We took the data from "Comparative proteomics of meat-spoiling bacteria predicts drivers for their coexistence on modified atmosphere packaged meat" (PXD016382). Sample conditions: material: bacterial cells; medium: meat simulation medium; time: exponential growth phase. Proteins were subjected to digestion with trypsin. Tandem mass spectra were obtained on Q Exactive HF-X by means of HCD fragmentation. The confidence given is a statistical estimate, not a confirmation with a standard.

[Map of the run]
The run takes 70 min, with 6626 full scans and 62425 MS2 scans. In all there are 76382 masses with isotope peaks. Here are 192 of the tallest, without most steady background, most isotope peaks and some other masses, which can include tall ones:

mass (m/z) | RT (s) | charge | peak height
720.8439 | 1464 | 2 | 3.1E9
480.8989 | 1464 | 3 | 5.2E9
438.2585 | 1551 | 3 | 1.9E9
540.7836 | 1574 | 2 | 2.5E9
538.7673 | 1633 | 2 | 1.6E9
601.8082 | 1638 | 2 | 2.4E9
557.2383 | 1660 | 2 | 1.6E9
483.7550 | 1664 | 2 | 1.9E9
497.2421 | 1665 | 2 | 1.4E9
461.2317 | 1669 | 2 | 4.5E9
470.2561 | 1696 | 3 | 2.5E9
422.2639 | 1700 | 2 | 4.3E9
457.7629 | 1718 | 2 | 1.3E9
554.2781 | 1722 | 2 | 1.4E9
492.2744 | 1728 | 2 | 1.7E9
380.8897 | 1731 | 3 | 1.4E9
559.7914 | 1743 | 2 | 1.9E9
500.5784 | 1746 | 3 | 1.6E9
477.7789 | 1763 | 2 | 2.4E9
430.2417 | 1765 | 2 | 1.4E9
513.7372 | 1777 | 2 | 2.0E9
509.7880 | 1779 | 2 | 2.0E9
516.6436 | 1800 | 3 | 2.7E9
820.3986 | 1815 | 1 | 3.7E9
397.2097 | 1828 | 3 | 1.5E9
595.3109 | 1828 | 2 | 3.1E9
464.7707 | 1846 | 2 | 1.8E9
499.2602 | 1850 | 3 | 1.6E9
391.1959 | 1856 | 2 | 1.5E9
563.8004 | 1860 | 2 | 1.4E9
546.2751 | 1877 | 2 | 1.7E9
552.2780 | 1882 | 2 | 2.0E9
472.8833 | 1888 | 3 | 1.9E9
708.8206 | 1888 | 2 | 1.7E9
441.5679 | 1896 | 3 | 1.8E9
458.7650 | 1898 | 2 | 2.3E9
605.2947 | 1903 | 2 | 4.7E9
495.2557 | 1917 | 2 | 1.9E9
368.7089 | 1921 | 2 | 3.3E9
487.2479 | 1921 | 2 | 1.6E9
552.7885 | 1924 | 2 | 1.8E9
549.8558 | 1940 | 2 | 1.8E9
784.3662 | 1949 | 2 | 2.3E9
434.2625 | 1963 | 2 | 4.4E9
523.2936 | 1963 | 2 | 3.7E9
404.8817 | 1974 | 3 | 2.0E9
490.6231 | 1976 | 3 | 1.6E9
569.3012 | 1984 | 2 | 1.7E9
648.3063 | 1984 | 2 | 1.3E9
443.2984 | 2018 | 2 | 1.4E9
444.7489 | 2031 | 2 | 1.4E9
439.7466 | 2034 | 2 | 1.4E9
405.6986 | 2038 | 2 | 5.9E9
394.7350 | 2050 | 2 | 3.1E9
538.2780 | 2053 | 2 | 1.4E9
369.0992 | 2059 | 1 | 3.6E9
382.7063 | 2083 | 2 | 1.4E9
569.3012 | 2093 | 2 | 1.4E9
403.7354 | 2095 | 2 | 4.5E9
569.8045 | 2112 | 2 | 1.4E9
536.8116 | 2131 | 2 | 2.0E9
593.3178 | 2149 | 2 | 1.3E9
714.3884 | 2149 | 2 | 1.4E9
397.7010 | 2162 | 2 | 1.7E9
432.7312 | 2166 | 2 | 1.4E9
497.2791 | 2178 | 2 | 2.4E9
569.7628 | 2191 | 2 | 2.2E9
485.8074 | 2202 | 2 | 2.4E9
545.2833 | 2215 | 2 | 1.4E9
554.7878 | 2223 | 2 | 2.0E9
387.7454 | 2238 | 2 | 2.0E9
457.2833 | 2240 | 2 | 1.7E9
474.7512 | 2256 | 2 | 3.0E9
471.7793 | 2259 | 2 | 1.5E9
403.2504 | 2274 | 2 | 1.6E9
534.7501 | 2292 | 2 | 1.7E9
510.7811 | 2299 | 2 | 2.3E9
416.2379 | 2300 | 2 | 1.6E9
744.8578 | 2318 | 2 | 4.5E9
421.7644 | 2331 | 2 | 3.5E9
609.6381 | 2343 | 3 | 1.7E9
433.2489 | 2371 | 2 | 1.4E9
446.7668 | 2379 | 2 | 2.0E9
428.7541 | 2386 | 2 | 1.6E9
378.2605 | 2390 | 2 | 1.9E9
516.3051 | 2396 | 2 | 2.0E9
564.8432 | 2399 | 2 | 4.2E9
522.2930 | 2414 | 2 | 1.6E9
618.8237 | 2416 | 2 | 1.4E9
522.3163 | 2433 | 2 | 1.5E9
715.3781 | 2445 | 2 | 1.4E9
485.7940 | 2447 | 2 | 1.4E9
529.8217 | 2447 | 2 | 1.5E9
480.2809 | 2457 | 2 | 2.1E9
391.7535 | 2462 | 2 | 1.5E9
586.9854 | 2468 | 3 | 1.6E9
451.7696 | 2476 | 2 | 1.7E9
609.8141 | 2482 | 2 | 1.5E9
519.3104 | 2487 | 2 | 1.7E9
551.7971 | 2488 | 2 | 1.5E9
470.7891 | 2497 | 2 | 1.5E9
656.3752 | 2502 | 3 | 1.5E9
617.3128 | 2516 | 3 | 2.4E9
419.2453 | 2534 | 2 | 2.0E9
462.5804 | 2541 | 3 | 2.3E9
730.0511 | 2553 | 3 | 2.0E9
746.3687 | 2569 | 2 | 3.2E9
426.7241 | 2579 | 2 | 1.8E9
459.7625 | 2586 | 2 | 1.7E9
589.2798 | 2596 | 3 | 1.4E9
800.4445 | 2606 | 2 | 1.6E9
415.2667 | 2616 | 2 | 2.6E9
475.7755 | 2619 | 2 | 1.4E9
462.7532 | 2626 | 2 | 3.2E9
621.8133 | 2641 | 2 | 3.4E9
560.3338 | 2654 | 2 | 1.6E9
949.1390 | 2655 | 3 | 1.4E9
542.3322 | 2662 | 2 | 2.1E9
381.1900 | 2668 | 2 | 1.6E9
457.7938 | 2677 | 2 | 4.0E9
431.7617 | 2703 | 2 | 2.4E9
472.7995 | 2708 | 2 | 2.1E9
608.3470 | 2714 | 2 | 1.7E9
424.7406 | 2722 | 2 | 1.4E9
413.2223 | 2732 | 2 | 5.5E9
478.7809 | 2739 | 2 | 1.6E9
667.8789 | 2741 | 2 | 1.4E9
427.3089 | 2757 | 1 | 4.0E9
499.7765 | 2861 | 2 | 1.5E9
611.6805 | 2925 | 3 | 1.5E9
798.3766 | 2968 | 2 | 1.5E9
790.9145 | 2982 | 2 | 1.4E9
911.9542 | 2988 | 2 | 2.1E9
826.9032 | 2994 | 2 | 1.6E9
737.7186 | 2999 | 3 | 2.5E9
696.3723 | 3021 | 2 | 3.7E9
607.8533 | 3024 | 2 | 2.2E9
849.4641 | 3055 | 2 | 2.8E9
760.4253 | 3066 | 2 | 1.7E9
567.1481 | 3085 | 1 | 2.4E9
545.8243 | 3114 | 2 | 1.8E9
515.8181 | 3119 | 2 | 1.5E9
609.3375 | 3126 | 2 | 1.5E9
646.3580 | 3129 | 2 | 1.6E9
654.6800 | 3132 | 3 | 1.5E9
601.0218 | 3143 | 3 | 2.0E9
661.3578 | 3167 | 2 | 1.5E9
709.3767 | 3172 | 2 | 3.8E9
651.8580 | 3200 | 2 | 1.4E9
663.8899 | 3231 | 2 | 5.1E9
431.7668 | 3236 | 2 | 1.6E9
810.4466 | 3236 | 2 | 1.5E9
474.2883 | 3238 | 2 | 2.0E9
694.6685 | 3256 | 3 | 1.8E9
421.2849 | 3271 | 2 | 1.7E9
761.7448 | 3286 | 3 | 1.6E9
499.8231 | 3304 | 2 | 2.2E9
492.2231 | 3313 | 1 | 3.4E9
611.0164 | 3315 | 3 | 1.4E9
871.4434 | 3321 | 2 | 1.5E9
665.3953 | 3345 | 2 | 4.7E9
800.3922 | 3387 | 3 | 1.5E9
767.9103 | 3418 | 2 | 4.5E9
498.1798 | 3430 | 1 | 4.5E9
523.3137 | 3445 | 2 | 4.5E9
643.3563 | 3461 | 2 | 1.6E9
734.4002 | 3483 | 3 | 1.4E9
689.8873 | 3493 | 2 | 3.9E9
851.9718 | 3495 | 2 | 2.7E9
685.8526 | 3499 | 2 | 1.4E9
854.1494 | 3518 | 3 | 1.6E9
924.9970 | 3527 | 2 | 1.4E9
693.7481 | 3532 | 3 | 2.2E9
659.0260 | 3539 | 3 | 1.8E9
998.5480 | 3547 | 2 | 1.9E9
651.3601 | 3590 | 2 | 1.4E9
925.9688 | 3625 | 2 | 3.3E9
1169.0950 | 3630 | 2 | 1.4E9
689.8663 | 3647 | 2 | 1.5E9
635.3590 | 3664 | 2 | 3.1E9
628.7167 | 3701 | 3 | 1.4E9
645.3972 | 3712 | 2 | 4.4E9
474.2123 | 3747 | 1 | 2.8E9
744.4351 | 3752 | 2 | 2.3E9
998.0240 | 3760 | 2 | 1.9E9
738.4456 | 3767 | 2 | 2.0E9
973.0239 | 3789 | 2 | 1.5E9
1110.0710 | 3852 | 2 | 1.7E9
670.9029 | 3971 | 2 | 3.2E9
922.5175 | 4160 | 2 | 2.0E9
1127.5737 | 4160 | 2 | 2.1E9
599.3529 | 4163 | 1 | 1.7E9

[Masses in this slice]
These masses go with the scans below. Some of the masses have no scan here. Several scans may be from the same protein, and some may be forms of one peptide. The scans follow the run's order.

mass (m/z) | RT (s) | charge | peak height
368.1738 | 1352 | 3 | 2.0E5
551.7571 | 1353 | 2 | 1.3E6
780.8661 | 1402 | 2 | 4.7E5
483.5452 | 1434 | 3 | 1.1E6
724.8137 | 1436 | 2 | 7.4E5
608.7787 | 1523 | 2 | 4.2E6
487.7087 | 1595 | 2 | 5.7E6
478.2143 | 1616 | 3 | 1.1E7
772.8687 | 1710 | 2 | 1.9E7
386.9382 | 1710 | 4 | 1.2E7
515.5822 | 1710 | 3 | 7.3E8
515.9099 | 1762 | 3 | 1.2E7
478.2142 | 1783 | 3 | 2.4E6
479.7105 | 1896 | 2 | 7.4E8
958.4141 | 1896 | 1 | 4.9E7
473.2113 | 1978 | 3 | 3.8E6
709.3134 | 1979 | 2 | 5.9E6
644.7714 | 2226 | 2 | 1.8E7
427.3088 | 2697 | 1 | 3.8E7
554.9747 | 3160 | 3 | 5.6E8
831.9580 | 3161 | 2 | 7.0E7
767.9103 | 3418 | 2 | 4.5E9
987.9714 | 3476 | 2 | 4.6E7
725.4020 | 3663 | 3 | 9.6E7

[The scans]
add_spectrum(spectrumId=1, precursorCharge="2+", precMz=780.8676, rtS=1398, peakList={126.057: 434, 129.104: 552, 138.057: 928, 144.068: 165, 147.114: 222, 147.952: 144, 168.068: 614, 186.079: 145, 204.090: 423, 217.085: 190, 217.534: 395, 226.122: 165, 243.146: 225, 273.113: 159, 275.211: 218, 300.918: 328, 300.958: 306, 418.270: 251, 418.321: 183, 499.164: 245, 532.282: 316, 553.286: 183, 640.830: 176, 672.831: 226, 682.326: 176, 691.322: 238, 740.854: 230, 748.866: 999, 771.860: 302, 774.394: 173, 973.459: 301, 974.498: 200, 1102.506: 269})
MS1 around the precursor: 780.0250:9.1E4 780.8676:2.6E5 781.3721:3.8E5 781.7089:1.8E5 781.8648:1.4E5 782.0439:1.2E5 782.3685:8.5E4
Potential peptides:
1. SENKEYQEMM(ox)KK - 60%
2. SENKEYQEM(ox)MKK - 40%
The fragments leave the site open.
Source protein: Extracellular electron transfer flavoprotein PplA (pplA, A0AAW9K6Z1)
Labelled peaks, assuming the first: 748.866 = precursor-CH4SO²⁺; 129.104 = y1-H2O; 771.860 = precursor-H2O²⁺; 973.459 = y7; 1102.506 = y8; 672.831 = y10²⁺; 147.114 = y1; 275.211 = y2; 217.085 = b2; 553.286 = y4; 640.830 = y10-CH4SO²⁺; 682.326 = y5

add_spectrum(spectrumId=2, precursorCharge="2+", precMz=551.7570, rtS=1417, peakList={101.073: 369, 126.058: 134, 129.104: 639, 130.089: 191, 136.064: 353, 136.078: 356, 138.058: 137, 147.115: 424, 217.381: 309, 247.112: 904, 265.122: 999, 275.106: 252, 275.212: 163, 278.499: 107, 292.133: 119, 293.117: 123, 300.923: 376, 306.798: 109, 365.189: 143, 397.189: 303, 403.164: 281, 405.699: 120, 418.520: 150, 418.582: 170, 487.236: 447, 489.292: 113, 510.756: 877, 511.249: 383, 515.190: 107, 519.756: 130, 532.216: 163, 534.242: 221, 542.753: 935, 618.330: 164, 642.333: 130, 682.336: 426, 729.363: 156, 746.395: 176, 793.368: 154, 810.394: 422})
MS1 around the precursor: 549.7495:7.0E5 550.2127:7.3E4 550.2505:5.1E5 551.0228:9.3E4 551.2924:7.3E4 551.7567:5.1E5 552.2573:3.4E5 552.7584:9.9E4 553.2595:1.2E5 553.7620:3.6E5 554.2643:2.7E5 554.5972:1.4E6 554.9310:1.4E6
Potential peptides:
1. EYQEM(ox)MKK - 50%
2. EYQEMM(ox)KK - 45%
The fragments leave the site open.
Source protein: Extracellular electron transfer flavoprotein PplA (pplA, A0AAW9K6Z1)
Labelled peaks, assuming the first: 265.122 = a2; 542.753 = precursor-H2O²⁺; 129.104 = y1-H2O; 487.236 = y7²⁺; 682.336 = y5; 147.115 = y1; 810.394 = y6; 101.073 = imm(Q); 136.078 = imm(Y); 397.189 = y6-NH3²⁺; 403.164 = b3-H2O; 275.106 = b2-H2O; 130.089 = y1-NH3; 746.395 = y6-CH4SO; 275.212 = y2; 532.216 = b4-H2O; 793.368 = y6-NH3; 519.756 = precursor-CH4SO²⁺; 293.117 = b2; 405.699 = y6²⁺; 292.133 = int(YQ); 489.292 = y4-CH4SO

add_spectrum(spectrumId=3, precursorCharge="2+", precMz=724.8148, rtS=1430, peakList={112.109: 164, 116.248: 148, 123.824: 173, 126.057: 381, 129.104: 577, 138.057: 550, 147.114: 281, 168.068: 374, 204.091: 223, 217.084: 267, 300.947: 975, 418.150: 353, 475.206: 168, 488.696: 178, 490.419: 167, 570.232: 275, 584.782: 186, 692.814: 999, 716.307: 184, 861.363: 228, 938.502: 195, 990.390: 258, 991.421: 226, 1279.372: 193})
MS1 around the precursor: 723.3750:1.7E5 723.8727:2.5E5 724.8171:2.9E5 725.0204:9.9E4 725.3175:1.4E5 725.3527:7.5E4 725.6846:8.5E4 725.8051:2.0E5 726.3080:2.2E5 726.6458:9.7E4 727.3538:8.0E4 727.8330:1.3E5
Potential peptides:
1. SENKEYQEM(ox)M(ox)K - 99%
Source protein: Extracellular electron transfer flavoprotein PplA (pplA, A0AAW9K6Z1)
Labelled peaks: 692.814 = precursor-CH4SO²⁺; 129.104 = y1-H2O; 147.114 = y1; 570.232 = y4; 217.084 = b2; 990.390 = y7; 861.363 = y6; 991.421 = b8-NH3; 716.307 = precursor-NH3²⁺

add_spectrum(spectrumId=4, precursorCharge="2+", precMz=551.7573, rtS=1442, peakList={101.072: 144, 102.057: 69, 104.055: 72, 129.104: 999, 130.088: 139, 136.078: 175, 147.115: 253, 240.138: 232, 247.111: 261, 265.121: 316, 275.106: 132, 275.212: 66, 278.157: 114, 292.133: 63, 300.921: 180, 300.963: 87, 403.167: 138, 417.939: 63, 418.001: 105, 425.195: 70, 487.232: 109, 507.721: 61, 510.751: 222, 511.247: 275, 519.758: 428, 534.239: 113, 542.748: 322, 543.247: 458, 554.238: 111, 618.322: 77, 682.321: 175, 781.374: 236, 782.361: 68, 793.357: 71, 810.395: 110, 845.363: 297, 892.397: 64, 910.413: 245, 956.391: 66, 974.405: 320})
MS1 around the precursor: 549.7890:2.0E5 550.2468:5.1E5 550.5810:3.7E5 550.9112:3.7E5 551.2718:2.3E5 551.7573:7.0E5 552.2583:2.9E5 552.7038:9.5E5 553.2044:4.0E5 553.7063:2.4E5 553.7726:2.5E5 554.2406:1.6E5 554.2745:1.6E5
Potential peptides:
1. KEYQEM(ox)MK - 95%
Source protein: Extracellular electron transfer flavoprotein PplA (pplA, A0AAW9K6Z1)
Labelled peaks: 129.104 = y1-H2O; 543.247 = precursor-NH3²⁺; 519.758 = precursor-CH4SO²⁺; 542.748 = precursor-H2O²⁺; 974.405 = y7; 845.363 = y6; 147.115 = y1; 910.413 = y7-CH4SO; 240.138 = b2-H2O; 136.078 = imm(Y); 101.072 = imm(Q); 130.088 = y1-NH3; 278.157 = y2; 554.238 = y4; 104.055 = imm(M); 425.195 = y3; 102.057 = imm(E); 956.391 = b7; 892.397 = b7-CH4SO

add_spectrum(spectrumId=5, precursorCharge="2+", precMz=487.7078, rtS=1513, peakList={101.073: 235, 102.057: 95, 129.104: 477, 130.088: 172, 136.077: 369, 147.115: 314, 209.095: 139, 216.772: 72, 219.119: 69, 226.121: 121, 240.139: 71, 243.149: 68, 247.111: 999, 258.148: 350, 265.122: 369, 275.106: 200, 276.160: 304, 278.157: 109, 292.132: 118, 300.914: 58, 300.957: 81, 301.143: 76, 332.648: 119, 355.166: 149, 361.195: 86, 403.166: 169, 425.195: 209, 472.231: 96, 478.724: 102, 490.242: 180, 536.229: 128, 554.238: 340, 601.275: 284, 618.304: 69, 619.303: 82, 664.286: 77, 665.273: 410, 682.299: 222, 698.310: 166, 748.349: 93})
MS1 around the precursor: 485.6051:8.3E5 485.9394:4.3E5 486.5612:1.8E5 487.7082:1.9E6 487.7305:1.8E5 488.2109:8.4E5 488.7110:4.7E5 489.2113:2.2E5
Compared with scan 4, the neutral mass is about 128.10 Da lighter. Shared peaks include that scan's y1, y2, y3 and y4.
Potential peptides:
1. EYQEM(ox)MK - 90%
2. EYQEMM(ox)K - 5%
The fragments leave the site open.
Source protein: Extracellular electron transfer flavoprotein PplA (pplA, A0AAW9K6Z1)
Labelled peaks, assuming the first: 129.104 = y1-H2O; 665.273 = y5-NH3; 136.077 = imm(Y); 265.122 = a2; 554.238 = y4; 147.115 = y1; 101.073 = imm(Q); 682.299 = y5; 425.195 = y3; 275.106 = b2-H2O; 490.242 = y4-CH4SO; 130.088 = y1-NH3; 403.166 = b3-H2O; 536.229 = y4-H2O; 332.648 = y5-H2O²⁺; 292.132 = int(YQ); 278.157 = y2; 102.057 = a1; 361.195 = y3-CH4SO; 664.286 = y5-H2O; 618.304 = y5-CH4SO

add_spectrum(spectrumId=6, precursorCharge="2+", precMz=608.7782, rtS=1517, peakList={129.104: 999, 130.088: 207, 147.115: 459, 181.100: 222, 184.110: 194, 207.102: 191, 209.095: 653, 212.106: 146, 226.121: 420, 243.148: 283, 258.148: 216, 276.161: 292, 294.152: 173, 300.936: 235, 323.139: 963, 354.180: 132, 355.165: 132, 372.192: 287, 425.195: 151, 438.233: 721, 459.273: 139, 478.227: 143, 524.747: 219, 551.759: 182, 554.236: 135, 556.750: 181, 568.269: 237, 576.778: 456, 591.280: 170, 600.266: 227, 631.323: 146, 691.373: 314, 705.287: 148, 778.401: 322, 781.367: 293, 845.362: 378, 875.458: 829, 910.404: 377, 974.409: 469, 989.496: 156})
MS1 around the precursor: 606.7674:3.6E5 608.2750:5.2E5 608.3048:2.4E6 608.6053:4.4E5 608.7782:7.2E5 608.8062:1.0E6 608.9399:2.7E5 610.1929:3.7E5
Compared with scan 4, this peptide measures about 114.04 Da heavier. Recurring here: that scan's y1, y3, y4, y6 and y7.
Potential peptides:
1. NKEYQEMM(ox)K - 95%
2. NKEYQEM(ox)MK - 5%
The fragments leave the site open.
Source protein: Extracellular electron transfer flavoprotein PplA (pplA, A0AAW9K6Z1)
Labelled peaks, assuming the first: 129.104 = y1-H2O; 974.409 = y7; 147.115 = y1; 576.778 = precursor-CH4SO²⁺; 226.121 = b2-NH3; 845.362 = y6; 910.404 = y7-CH4SO; 781.367 = y6-CH4SO; 372.192 = b3; 243.148 = b2; 600.266 = precursor-NH3²⁺; 130.088 = y1-NH3; 551.759 = y8²⁺; 294.152 = y2; 425.195 = y3; 554.236 = y4; 354.180 = b3-H2O; 355.165 = b3-NH3

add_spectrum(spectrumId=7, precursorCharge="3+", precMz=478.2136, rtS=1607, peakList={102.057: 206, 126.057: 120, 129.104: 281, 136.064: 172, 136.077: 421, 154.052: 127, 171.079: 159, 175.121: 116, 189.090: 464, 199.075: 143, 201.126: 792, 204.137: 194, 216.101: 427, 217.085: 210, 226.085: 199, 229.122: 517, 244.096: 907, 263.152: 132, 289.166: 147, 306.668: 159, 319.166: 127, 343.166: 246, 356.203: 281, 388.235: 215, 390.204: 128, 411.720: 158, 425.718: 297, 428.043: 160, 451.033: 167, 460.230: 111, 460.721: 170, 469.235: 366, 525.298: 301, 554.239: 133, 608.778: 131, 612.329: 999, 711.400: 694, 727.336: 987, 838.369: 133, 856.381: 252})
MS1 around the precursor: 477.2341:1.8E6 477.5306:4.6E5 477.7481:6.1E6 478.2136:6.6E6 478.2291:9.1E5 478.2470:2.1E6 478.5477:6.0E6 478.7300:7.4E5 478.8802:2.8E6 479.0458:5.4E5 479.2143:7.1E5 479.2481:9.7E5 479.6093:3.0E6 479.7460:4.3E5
Potential peptides:
1. SENKEYQEM(ox)MK - 30%
2. SENKEYQEMM(ox)K - 25%
The fragments leave the site open.
Source protein: Extracellular electron transfer flavoprotein PplA (pplA, A0AAW9K6Z1), if the peptide is right
Labelled peaks, assuming the first: 189.090 = a2; 136.077 = imm(Y); 217.085 = b2; 199.075 = b2-H2O; 554.239 = y4; 608.778 = y9²⁺

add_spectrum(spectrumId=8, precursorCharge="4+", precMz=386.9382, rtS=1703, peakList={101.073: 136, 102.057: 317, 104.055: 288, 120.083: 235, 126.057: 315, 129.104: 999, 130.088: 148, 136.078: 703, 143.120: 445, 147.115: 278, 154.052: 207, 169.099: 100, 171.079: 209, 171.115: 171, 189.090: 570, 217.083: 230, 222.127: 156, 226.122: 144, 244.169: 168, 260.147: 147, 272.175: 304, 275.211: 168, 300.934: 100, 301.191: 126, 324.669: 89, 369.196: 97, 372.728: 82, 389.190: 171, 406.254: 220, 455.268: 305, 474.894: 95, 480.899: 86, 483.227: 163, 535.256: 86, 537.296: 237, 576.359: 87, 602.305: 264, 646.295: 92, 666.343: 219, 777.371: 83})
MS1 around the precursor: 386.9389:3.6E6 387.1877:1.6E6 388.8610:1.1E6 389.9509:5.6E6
Compared with scan 3, the neutral mass is about 96.11 Da heavier. The peaks in common include scan 3's b2 and y1. Moved by the same mass: that scan's y4 to 666.343 (y5 here).
Potential peptides:
1. SENKEYQEMMKK - 99%
Source protein: Extracellular electron transfer flavoprotein PplA (pplA, A0AAW9K6Z1)
Labelled peaks: 129.104 = y1-H2O; 136.078 = imm(Y); 189.090 = a2; 102.057 = imm(E); 104.055 = imm(M); 147.115 = y1; 537.296 = y4; 217.083 = b2; 406.254 = y3; 666.343 = y5; 389.190 = y6-NH3²⁺; 275.211 = y2; 130.088 = y1-NH3; 101.073 = imm(Q); 324.669 = y5-H2O²⁺; 535.256 = int(NKEY); 777.371 = y6-NH3

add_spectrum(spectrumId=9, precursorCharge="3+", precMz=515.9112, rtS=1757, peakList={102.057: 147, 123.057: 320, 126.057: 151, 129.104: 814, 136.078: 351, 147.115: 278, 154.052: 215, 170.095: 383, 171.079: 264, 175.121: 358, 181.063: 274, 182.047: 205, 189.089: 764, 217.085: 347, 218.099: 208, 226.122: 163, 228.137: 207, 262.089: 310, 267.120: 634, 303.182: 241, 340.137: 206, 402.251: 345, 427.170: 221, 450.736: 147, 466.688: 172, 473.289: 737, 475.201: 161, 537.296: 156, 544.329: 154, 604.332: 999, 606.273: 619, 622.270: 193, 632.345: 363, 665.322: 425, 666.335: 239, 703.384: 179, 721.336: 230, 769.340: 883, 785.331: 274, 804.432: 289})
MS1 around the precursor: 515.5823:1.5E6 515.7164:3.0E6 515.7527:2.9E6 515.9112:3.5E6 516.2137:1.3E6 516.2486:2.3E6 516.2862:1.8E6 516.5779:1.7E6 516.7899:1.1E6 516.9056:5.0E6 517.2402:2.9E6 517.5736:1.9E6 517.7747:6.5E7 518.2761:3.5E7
Relative to scan 8, this peptide measures about 0.99 Da heavier. Shared peaks include scan 8's b2, y1, y4 and y5.
Potential peptides:
1. SEN(deam)KEYQEMMKK - 55%
2. SENKEYQ(deam)EMMKK - 10%
The fragments leave the site open.
Source protein: Extracellular electron transfer flavoprotein PplA (pplA, A0AAW9K6Z1), if the peptide is right
Labelled peaks, assuming the first: 129.104 = y1-H2O; 189.089 = a2; 665.322 = y10²⁺; 136.078 = imm(Y); 217.085 = b2; 147.115 = y1; 666.335 = y5; 721.336 = y11-NH3²⁺; 537.296 = y4; 102.057 = imm(E)

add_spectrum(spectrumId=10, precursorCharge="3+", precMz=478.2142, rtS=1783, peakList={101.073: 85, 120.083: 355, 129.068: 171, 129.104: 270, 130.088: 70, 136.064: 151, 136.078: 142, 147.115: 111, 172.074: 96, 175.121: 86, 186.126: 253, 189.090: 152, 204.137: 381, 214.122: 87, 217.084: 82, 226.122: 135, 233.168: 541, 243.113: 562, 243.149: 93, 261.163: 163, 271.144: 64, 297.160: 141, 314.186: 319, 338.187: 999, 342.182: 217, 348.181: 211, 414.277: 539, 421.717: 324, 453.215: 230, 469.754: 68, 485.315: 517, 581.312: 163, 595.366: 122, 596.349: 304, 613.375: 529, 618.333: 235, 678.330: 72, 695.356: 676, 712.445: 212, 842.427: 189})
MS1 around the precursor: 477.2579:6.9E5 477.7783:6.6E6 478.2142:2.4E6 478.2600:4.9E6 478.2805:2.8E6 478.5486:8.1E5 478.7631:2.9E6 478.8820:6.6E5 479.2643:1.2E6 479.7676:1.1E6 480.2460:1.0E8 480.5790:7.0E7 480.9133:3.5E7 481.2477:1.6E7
Potential peptides:
1. SENKEYQEM(ox)MK - 35%
2. SENKEYQEMM(ox)K - 25%
The fragments leave the site open.
Source protein: Extracellular electron transfer flavoprotein PplA (pplA, A0AAW9K6Z1), if the peptide is right
Labelled peaks, assuming the first: 189.090 = a2; 136.078 = imm(Y); 147.115 = y1; 217.084 = b2; 130.088 = y1-NH3

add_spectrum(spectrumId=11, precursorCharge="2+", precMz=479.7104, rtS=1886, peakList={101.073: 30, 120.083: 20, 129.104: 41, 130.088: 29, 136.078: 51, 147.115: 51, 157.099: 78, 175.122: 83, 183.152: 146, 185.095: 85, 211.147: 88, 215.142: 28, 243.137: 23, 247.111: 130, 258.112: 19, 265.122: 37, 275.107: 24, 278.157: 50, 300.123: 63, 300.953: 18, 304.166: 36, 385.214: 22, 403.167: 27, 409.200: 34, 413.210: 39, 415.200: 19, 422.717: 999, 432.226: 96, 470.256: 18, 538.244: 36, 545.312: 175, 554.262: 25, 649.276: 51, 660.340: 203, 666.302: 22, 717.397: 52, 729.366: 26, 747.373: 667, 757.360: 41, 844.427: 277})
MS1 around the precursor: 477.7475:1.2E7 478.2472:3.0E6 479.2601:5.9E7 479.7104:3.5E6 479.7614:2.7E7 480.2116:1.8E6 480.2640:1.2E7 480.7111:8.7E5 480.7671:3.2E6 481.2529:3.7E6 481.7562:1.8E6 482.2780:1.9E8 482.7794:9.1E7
Against scan 5, the neutral mass is about 15.99 Da lighter. Shared peaks include scan 5's y1 and y2. Shifted by that mass: scan 5's y3 to 409.200, y4 to 538.244, y5 to 666.302.
Potential peptides:
1. EYQEMMK - 90%
Source protein: Extracellular electron transfer flavoprotein PplA (pplA, A0AAW9K6Z1)
Labelled peaks: 649.276 = y5-NH3; 147.115 = y1; 136.078 = imm(Y); 278.157 = y2; 129.104 = y1-H2O; 265.122 = a2; 538.244 = y4; 409.200 = y3; 101.073 = imm(Q); 130.088 = y1-NH3; 403.167 = b3-H2O; 275.107 = b2-H2O; 666.302 = y5
Looks chimeric with: LPSDIQER (2+), giving 175.122 = y1; 211.147 = b2; 304.166 = y2; 413.210 = b4; 432.226 = y3; 545.312 = y4; 660.340 = y5; 747.373 = y6; 844.427 = y7

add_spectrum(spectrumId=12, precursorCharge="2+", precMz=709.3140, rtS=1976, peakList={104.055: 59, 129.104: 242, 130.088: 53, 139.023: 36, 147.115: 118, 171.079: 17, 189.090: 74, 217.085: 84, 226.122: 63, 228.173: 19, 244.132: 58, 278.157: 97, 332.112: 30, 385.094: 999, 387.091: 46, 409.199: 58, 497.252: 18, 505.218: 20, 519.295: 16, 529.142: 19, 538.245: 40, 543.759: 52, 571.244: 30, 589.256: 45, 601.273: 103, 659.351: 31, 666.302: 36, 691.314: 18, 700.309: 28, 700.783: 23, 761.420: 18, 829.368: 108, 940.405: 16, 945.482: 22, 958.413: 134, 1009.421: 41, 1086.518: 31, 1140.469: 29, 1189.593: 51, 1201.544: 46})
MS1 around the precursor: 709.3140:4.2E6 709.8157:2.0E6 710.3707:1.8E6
Relative to scan 11, the neutral mass is about 459.21 Da heavier. The peaks in common include that scan's y1, y2, y3, y4 and y5.
Potential peptides:
1. SEN(deam)KEYQEMMK - 99%
Source protein: Extracellular electron transfer flavoprotein PplA (pplA, A0AAW9K6Z1)
Labelled peaks: 129.104 = y1-H2O; 958.413 = y7; 147.115 = y1; 829.368 = y6; 601.273 = y9²⁺; 278.157 = y2; 217.085 = b2; 189.090 = a2; 104.055 = imm(M); 244.132 = int(N(deam)K); 409.199 = y3; 130.088 = y1-NH3; 543.759 = y8²⁺; 1201.544 = y9; 589.256 = b5; 1009.421 = b8; 538.245 = y4; 666.302 = y5; 1086.518 = y8; 571.244 = b5-H2O; 332.112 = b3; 1140.469 = b9; 700.309 = precursor-H2O²⁺; 505.218 = b8²⁺; 940.405 = y7-H2O

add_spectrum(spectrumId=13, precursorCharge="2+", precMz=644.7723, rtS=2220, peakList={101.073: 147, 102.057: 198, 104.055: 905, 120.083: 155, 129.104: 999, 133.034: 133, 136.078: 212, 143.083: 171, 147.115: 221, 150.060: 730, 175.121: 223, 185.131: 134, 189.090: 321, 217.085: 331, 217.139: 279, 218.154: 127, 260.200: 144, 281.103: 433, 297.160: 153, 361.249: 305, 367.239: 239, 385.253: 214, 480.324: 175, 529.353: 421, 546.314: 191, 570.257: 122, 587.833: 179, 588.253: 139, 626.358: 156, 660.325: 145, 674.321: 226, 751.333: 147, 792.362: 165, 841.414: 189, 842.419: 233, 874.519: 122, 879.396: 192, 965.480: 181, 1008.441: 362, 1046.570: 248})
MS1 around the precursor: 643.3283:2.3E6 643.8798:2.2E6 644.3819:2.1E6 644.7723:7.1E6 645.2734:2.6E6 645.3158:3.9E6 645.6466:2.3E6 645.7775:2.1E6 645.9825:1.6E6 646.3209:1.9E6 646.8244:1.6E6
Against scan 8, this peptide measures about 256.19 Da lighter. The peaks in common include scan 8's b2. Shifted by that mass: scan 8's y3 to 150.060 (y1 here), y4 to 281.103 (y2 here).
Potential peptides:
1. SENKEYQEMM - 99%
Source protein: Extracellular electron transfer flavoprotein PplA (pplA, A0AAW9K6Z1)
Labelled peaks: 104.055 = imm(M); 150.060 = y1; 281.103 = y2; 1008.441 = b8; 217.085 = b2; 189.090 = a2; 136.078 = imm(Y); 102.057 = imm(E); 879.396 = b7; 101.073 = imm(Q); 751.333 = b6; 570.257 = b5-H2O

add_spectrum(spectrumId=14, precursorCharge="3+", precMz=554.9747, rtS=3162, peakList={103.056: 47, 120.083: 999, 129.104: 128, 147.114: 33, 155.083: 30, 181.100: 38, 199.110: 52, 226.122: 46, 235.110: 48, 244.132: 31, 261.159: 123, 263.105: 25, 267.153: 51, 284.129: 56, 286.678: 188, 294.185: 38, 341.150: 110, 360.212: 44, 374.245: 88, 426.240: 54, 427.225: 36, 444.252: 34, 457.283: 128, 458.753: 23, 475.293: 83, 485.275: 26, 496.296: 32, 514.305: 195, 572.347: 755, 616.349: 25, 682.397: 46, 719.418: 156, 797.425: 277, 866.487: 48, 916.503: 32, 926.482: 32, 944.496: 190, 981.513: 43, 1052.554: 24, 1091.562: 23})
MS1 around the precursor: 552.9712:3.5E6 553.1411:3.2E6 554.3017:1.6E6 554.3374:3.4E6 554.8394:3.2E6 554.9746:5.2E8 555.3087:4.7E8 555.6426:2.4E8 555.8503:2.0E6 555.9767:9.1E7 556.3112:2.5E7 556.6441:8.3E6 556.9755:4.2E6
Potential peptides:
1. KTAGVGPADFFPTLNK - 99%
Source protein: Extracellular electron transfer flavoprotein PplA (pplA, A0AAW9K6Z1)
Labelled peaks: 120.083 = imm(F); 572.347 = y5; 797.425 = b9; 514.305 = b6; 944.496 = b10; 286.678 = y5²⁺; 719.418 = y6; 129.104 = y1-H2O; 457.283 = b5; 261.159 = y2; 341.150 = int(GPAD); 374.245 = y3; 475.293 = y4; 284.129 = int(PAD); 426.240 = int(PTLN); 199.110 = int(PT); 235.110 = int(DF-CO); 866.487 = y7; 682.397 = b8; 226.122 = int(GPA); 360.212 = y6²⁺; 981.513 = y8; 181.100 = int(PT-H2O); 147.114 = y1; 496.296 = b6-H2O; 926.482 = b10-H2O; 916.503 = a10; 244.132 = y2-NH3; 155.083 = int(GP); 263.105 = int(DF); 1052.554 = y9; 1091.562 = b11

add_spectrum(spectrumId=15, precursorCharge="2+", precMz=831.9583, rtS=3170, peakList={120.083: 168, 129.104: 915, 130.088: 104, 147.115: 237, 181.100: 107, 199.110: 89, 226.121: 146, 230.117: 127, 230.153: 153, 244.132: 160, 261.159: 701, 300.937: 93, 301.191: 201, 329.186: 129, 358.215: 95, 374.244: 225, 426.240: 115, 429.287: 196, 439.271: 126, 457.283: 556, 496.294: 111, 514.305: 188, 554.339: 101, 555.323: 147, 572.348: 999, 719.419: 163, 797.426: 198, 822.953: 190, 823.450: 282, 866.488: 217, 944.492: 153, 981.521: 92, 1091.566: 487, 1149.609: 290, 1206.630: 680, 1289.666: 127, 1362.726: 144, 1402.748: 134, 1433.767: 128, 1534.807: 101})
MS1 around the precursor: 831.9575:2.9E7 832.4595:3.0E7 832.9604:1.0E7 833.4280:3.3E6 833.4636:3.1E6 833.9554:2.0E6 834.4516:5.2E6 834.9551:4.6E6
The same neutral mass as scan 14, in a different charge state and at about the same time. The peaks in common include scan 14's b11, y1, y2, y3, y5, y6, y7 and y8.
Potential peptides:
1. KTAGVGPADFFPTLNK - 99%
Source protein: Extracellular electron transfer flavoprotein PplA (pplA, A0AAW9K6Z1)
Labelled peaks: 572.348 = y5; 129.104 = y1-H2O; 261.159 = y2; 1206.630 = y11; 457.283 = b5; 1091.566 = b11; 1149.609 = y10; 823.450 = precursor-NH3²⁺; 147.115 = y1; 374.244 = y3; 866.488 = y7; 301.191 = b3; 797.426 = b9; 429.287 = a5; 822.953 = precursor-H2O²⁺; 514.305 = b6; 120.083 = imm(F); 719.419 = y6; 244.132 = y2-NH3; 944.492 = b10; 230.153 = b2; 555.323 = y5-NH3; 226.121 = int(GPA); 1362.726 = y13; 1402.748 = b14; 329.186 = int(TLN); 1433.767 = y14; 1289.666 = b13; 230.117 = int(TAG); 439.271 = b5-H2O; 426.240 = int(PTLN); 496.294 = b6-H2O; 181.100 = int(PT-H2O); 130.088 = y1-NH3; 554.339 = y5-H2O; 1534.807 = y15; 358.215 = b4; 981.521 = y8; 199.110 = int(PT)

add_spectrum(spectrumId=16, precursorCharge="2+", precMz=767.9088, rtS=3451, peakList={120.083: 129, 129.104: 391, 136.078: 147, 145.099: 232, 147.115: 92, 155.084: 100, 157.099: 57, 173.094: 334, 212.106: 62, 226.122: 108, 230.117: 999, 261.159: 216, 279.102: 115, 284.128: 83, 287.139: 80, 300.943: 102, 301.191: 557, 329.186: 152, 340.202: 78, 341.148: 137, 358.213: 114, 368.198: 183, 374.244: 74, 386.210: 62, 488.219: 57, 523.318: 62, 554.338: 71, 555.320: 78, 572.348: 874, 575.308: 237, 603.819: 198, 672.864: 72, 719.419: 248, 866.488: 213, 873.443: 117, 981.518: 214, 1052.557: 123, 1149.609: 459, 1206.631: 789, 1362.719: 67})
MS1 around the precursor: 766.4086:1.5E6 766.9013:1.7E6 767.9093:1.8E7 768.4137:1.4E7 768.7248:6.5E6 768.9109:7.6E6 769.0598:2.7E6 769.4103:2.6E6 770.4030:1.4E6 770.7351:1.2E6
Relative to scan 15, the neutral mass is about 128.10 Da lighter. The peaks in common include that scan's y3, y5, y6, y7, y8, y10, y11 and y13. Moved by the same mass: that scan's b3 to 173.094 (b2 here), b4 to 230.117 (b3 here), b5 to 329.186 (b4 here), b6 to 386.210 (b5 here).
Potential peptides:
1. TAGVGPADFFPTLNK - 99%
Source protein: Extracellular electron transfer flavoprotein PplA (pplA, A0AAW9K6Z1)
Labelled peaks: 230.117 = b3; 572.348 = y5; 1206.631 = y11; 301.191 = a4; 1149.609 = y10; 129.104 = y1-H2O; 173.094 = b2; 719.419 = y6; 575.308 = y10²⁺; 145.099 = a2; 261.159 = y2; 981.518 = y8; 866.488 = y7; 603.819 = y11²⁺; 368.198 = b5-H2O; 329.186 = b4; 341.148 = int(GPAD); 120.083 = imm(F); 1052.557 = y9; 358.213 = a5; 226.122 = int(GPA); 155.084 = b2-H2O; 147.115 = y1; 284.128 = int(PAD); 555.320 = y5-NH3; 374.244 = y3; 672.864 = y13-H2O²⁺; 554.338 = y5-H2O; 1362.719 = y13; 212.106 = b3-H2O; 386.210 = b5; 157.099 = int(GV)

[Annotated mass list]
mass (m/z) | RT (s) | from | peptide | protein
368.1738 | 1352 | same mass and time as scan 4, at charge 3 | KEYQEM(ox)MK | pplA
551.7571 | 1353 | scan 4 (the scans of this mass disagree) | KEYQEM(ox)MK | pplA
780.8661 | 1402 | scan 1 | SENKEYQEMM(ox)KK (site uncertain) | pplA
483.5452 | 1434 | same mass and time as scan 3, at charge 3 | SENKEYQEM(ox)M(ox)K | pplA
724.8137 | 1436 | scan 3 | SENKEYQEM(ox)M(ox)K | pplA
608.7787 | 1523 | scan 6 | NKEYQEMM(ox)K (site uncertain) | pplA
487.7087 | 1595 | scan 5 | EYQEM(ox)MK (site uncertain) | pplA
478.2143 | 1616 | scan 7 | SENKEYQEM(ox)MK (only a guess) | pplA, if the peptide is right
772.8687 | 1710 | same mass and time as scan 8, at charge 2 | SENKEYQEMMKK | pplA
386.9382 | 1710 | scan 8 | SENKEYQEMMKK | pplA
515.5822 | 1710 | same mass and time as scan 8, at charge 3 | SENKEYQEMMKK | pplA
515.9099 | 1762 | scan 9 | SEN(deam)KEYQEMMKK (uncertain) | pplA, if the peptide is right
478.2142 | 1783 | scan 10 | SENKEYQEM(ox)MK (only a guess) | pplA, if the peptide is right
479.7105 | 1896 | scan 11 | EYQEMMK | pplA
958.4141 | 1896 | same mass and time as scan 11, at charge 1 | EYQEMMK | pplA
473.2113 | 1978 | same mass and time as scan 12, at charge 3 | SEN(deam)KEYQEMMK | pplA
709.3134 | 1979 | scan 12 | SEN(deam)KEYQEMMK | pplA
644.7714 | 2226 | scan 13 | SENKEYQEMM | pplA
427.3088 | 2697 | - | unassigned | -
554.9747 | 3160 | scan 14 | KTAGVGPADFFPTLNK | pplA
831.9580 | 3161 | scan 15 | KTAGVGPADFFPTLNK | pplA
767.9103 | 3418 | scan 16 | TAGVGPADFFPTLNK | pplA
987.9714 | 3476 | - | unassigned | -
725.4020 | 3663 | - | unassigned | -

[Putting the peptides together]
- Scans 1, 2, 3, 4, 5, 6, 8, 11, 12, 13, 14, 15 and 16: 9 peptides of Extracellular electron transfer flavoprotein PplA (pplA, A0AAW9K6Z1). These scans cover residues 232-258 of its 312 residues. Scans 7, 9 and 10 may belong here too.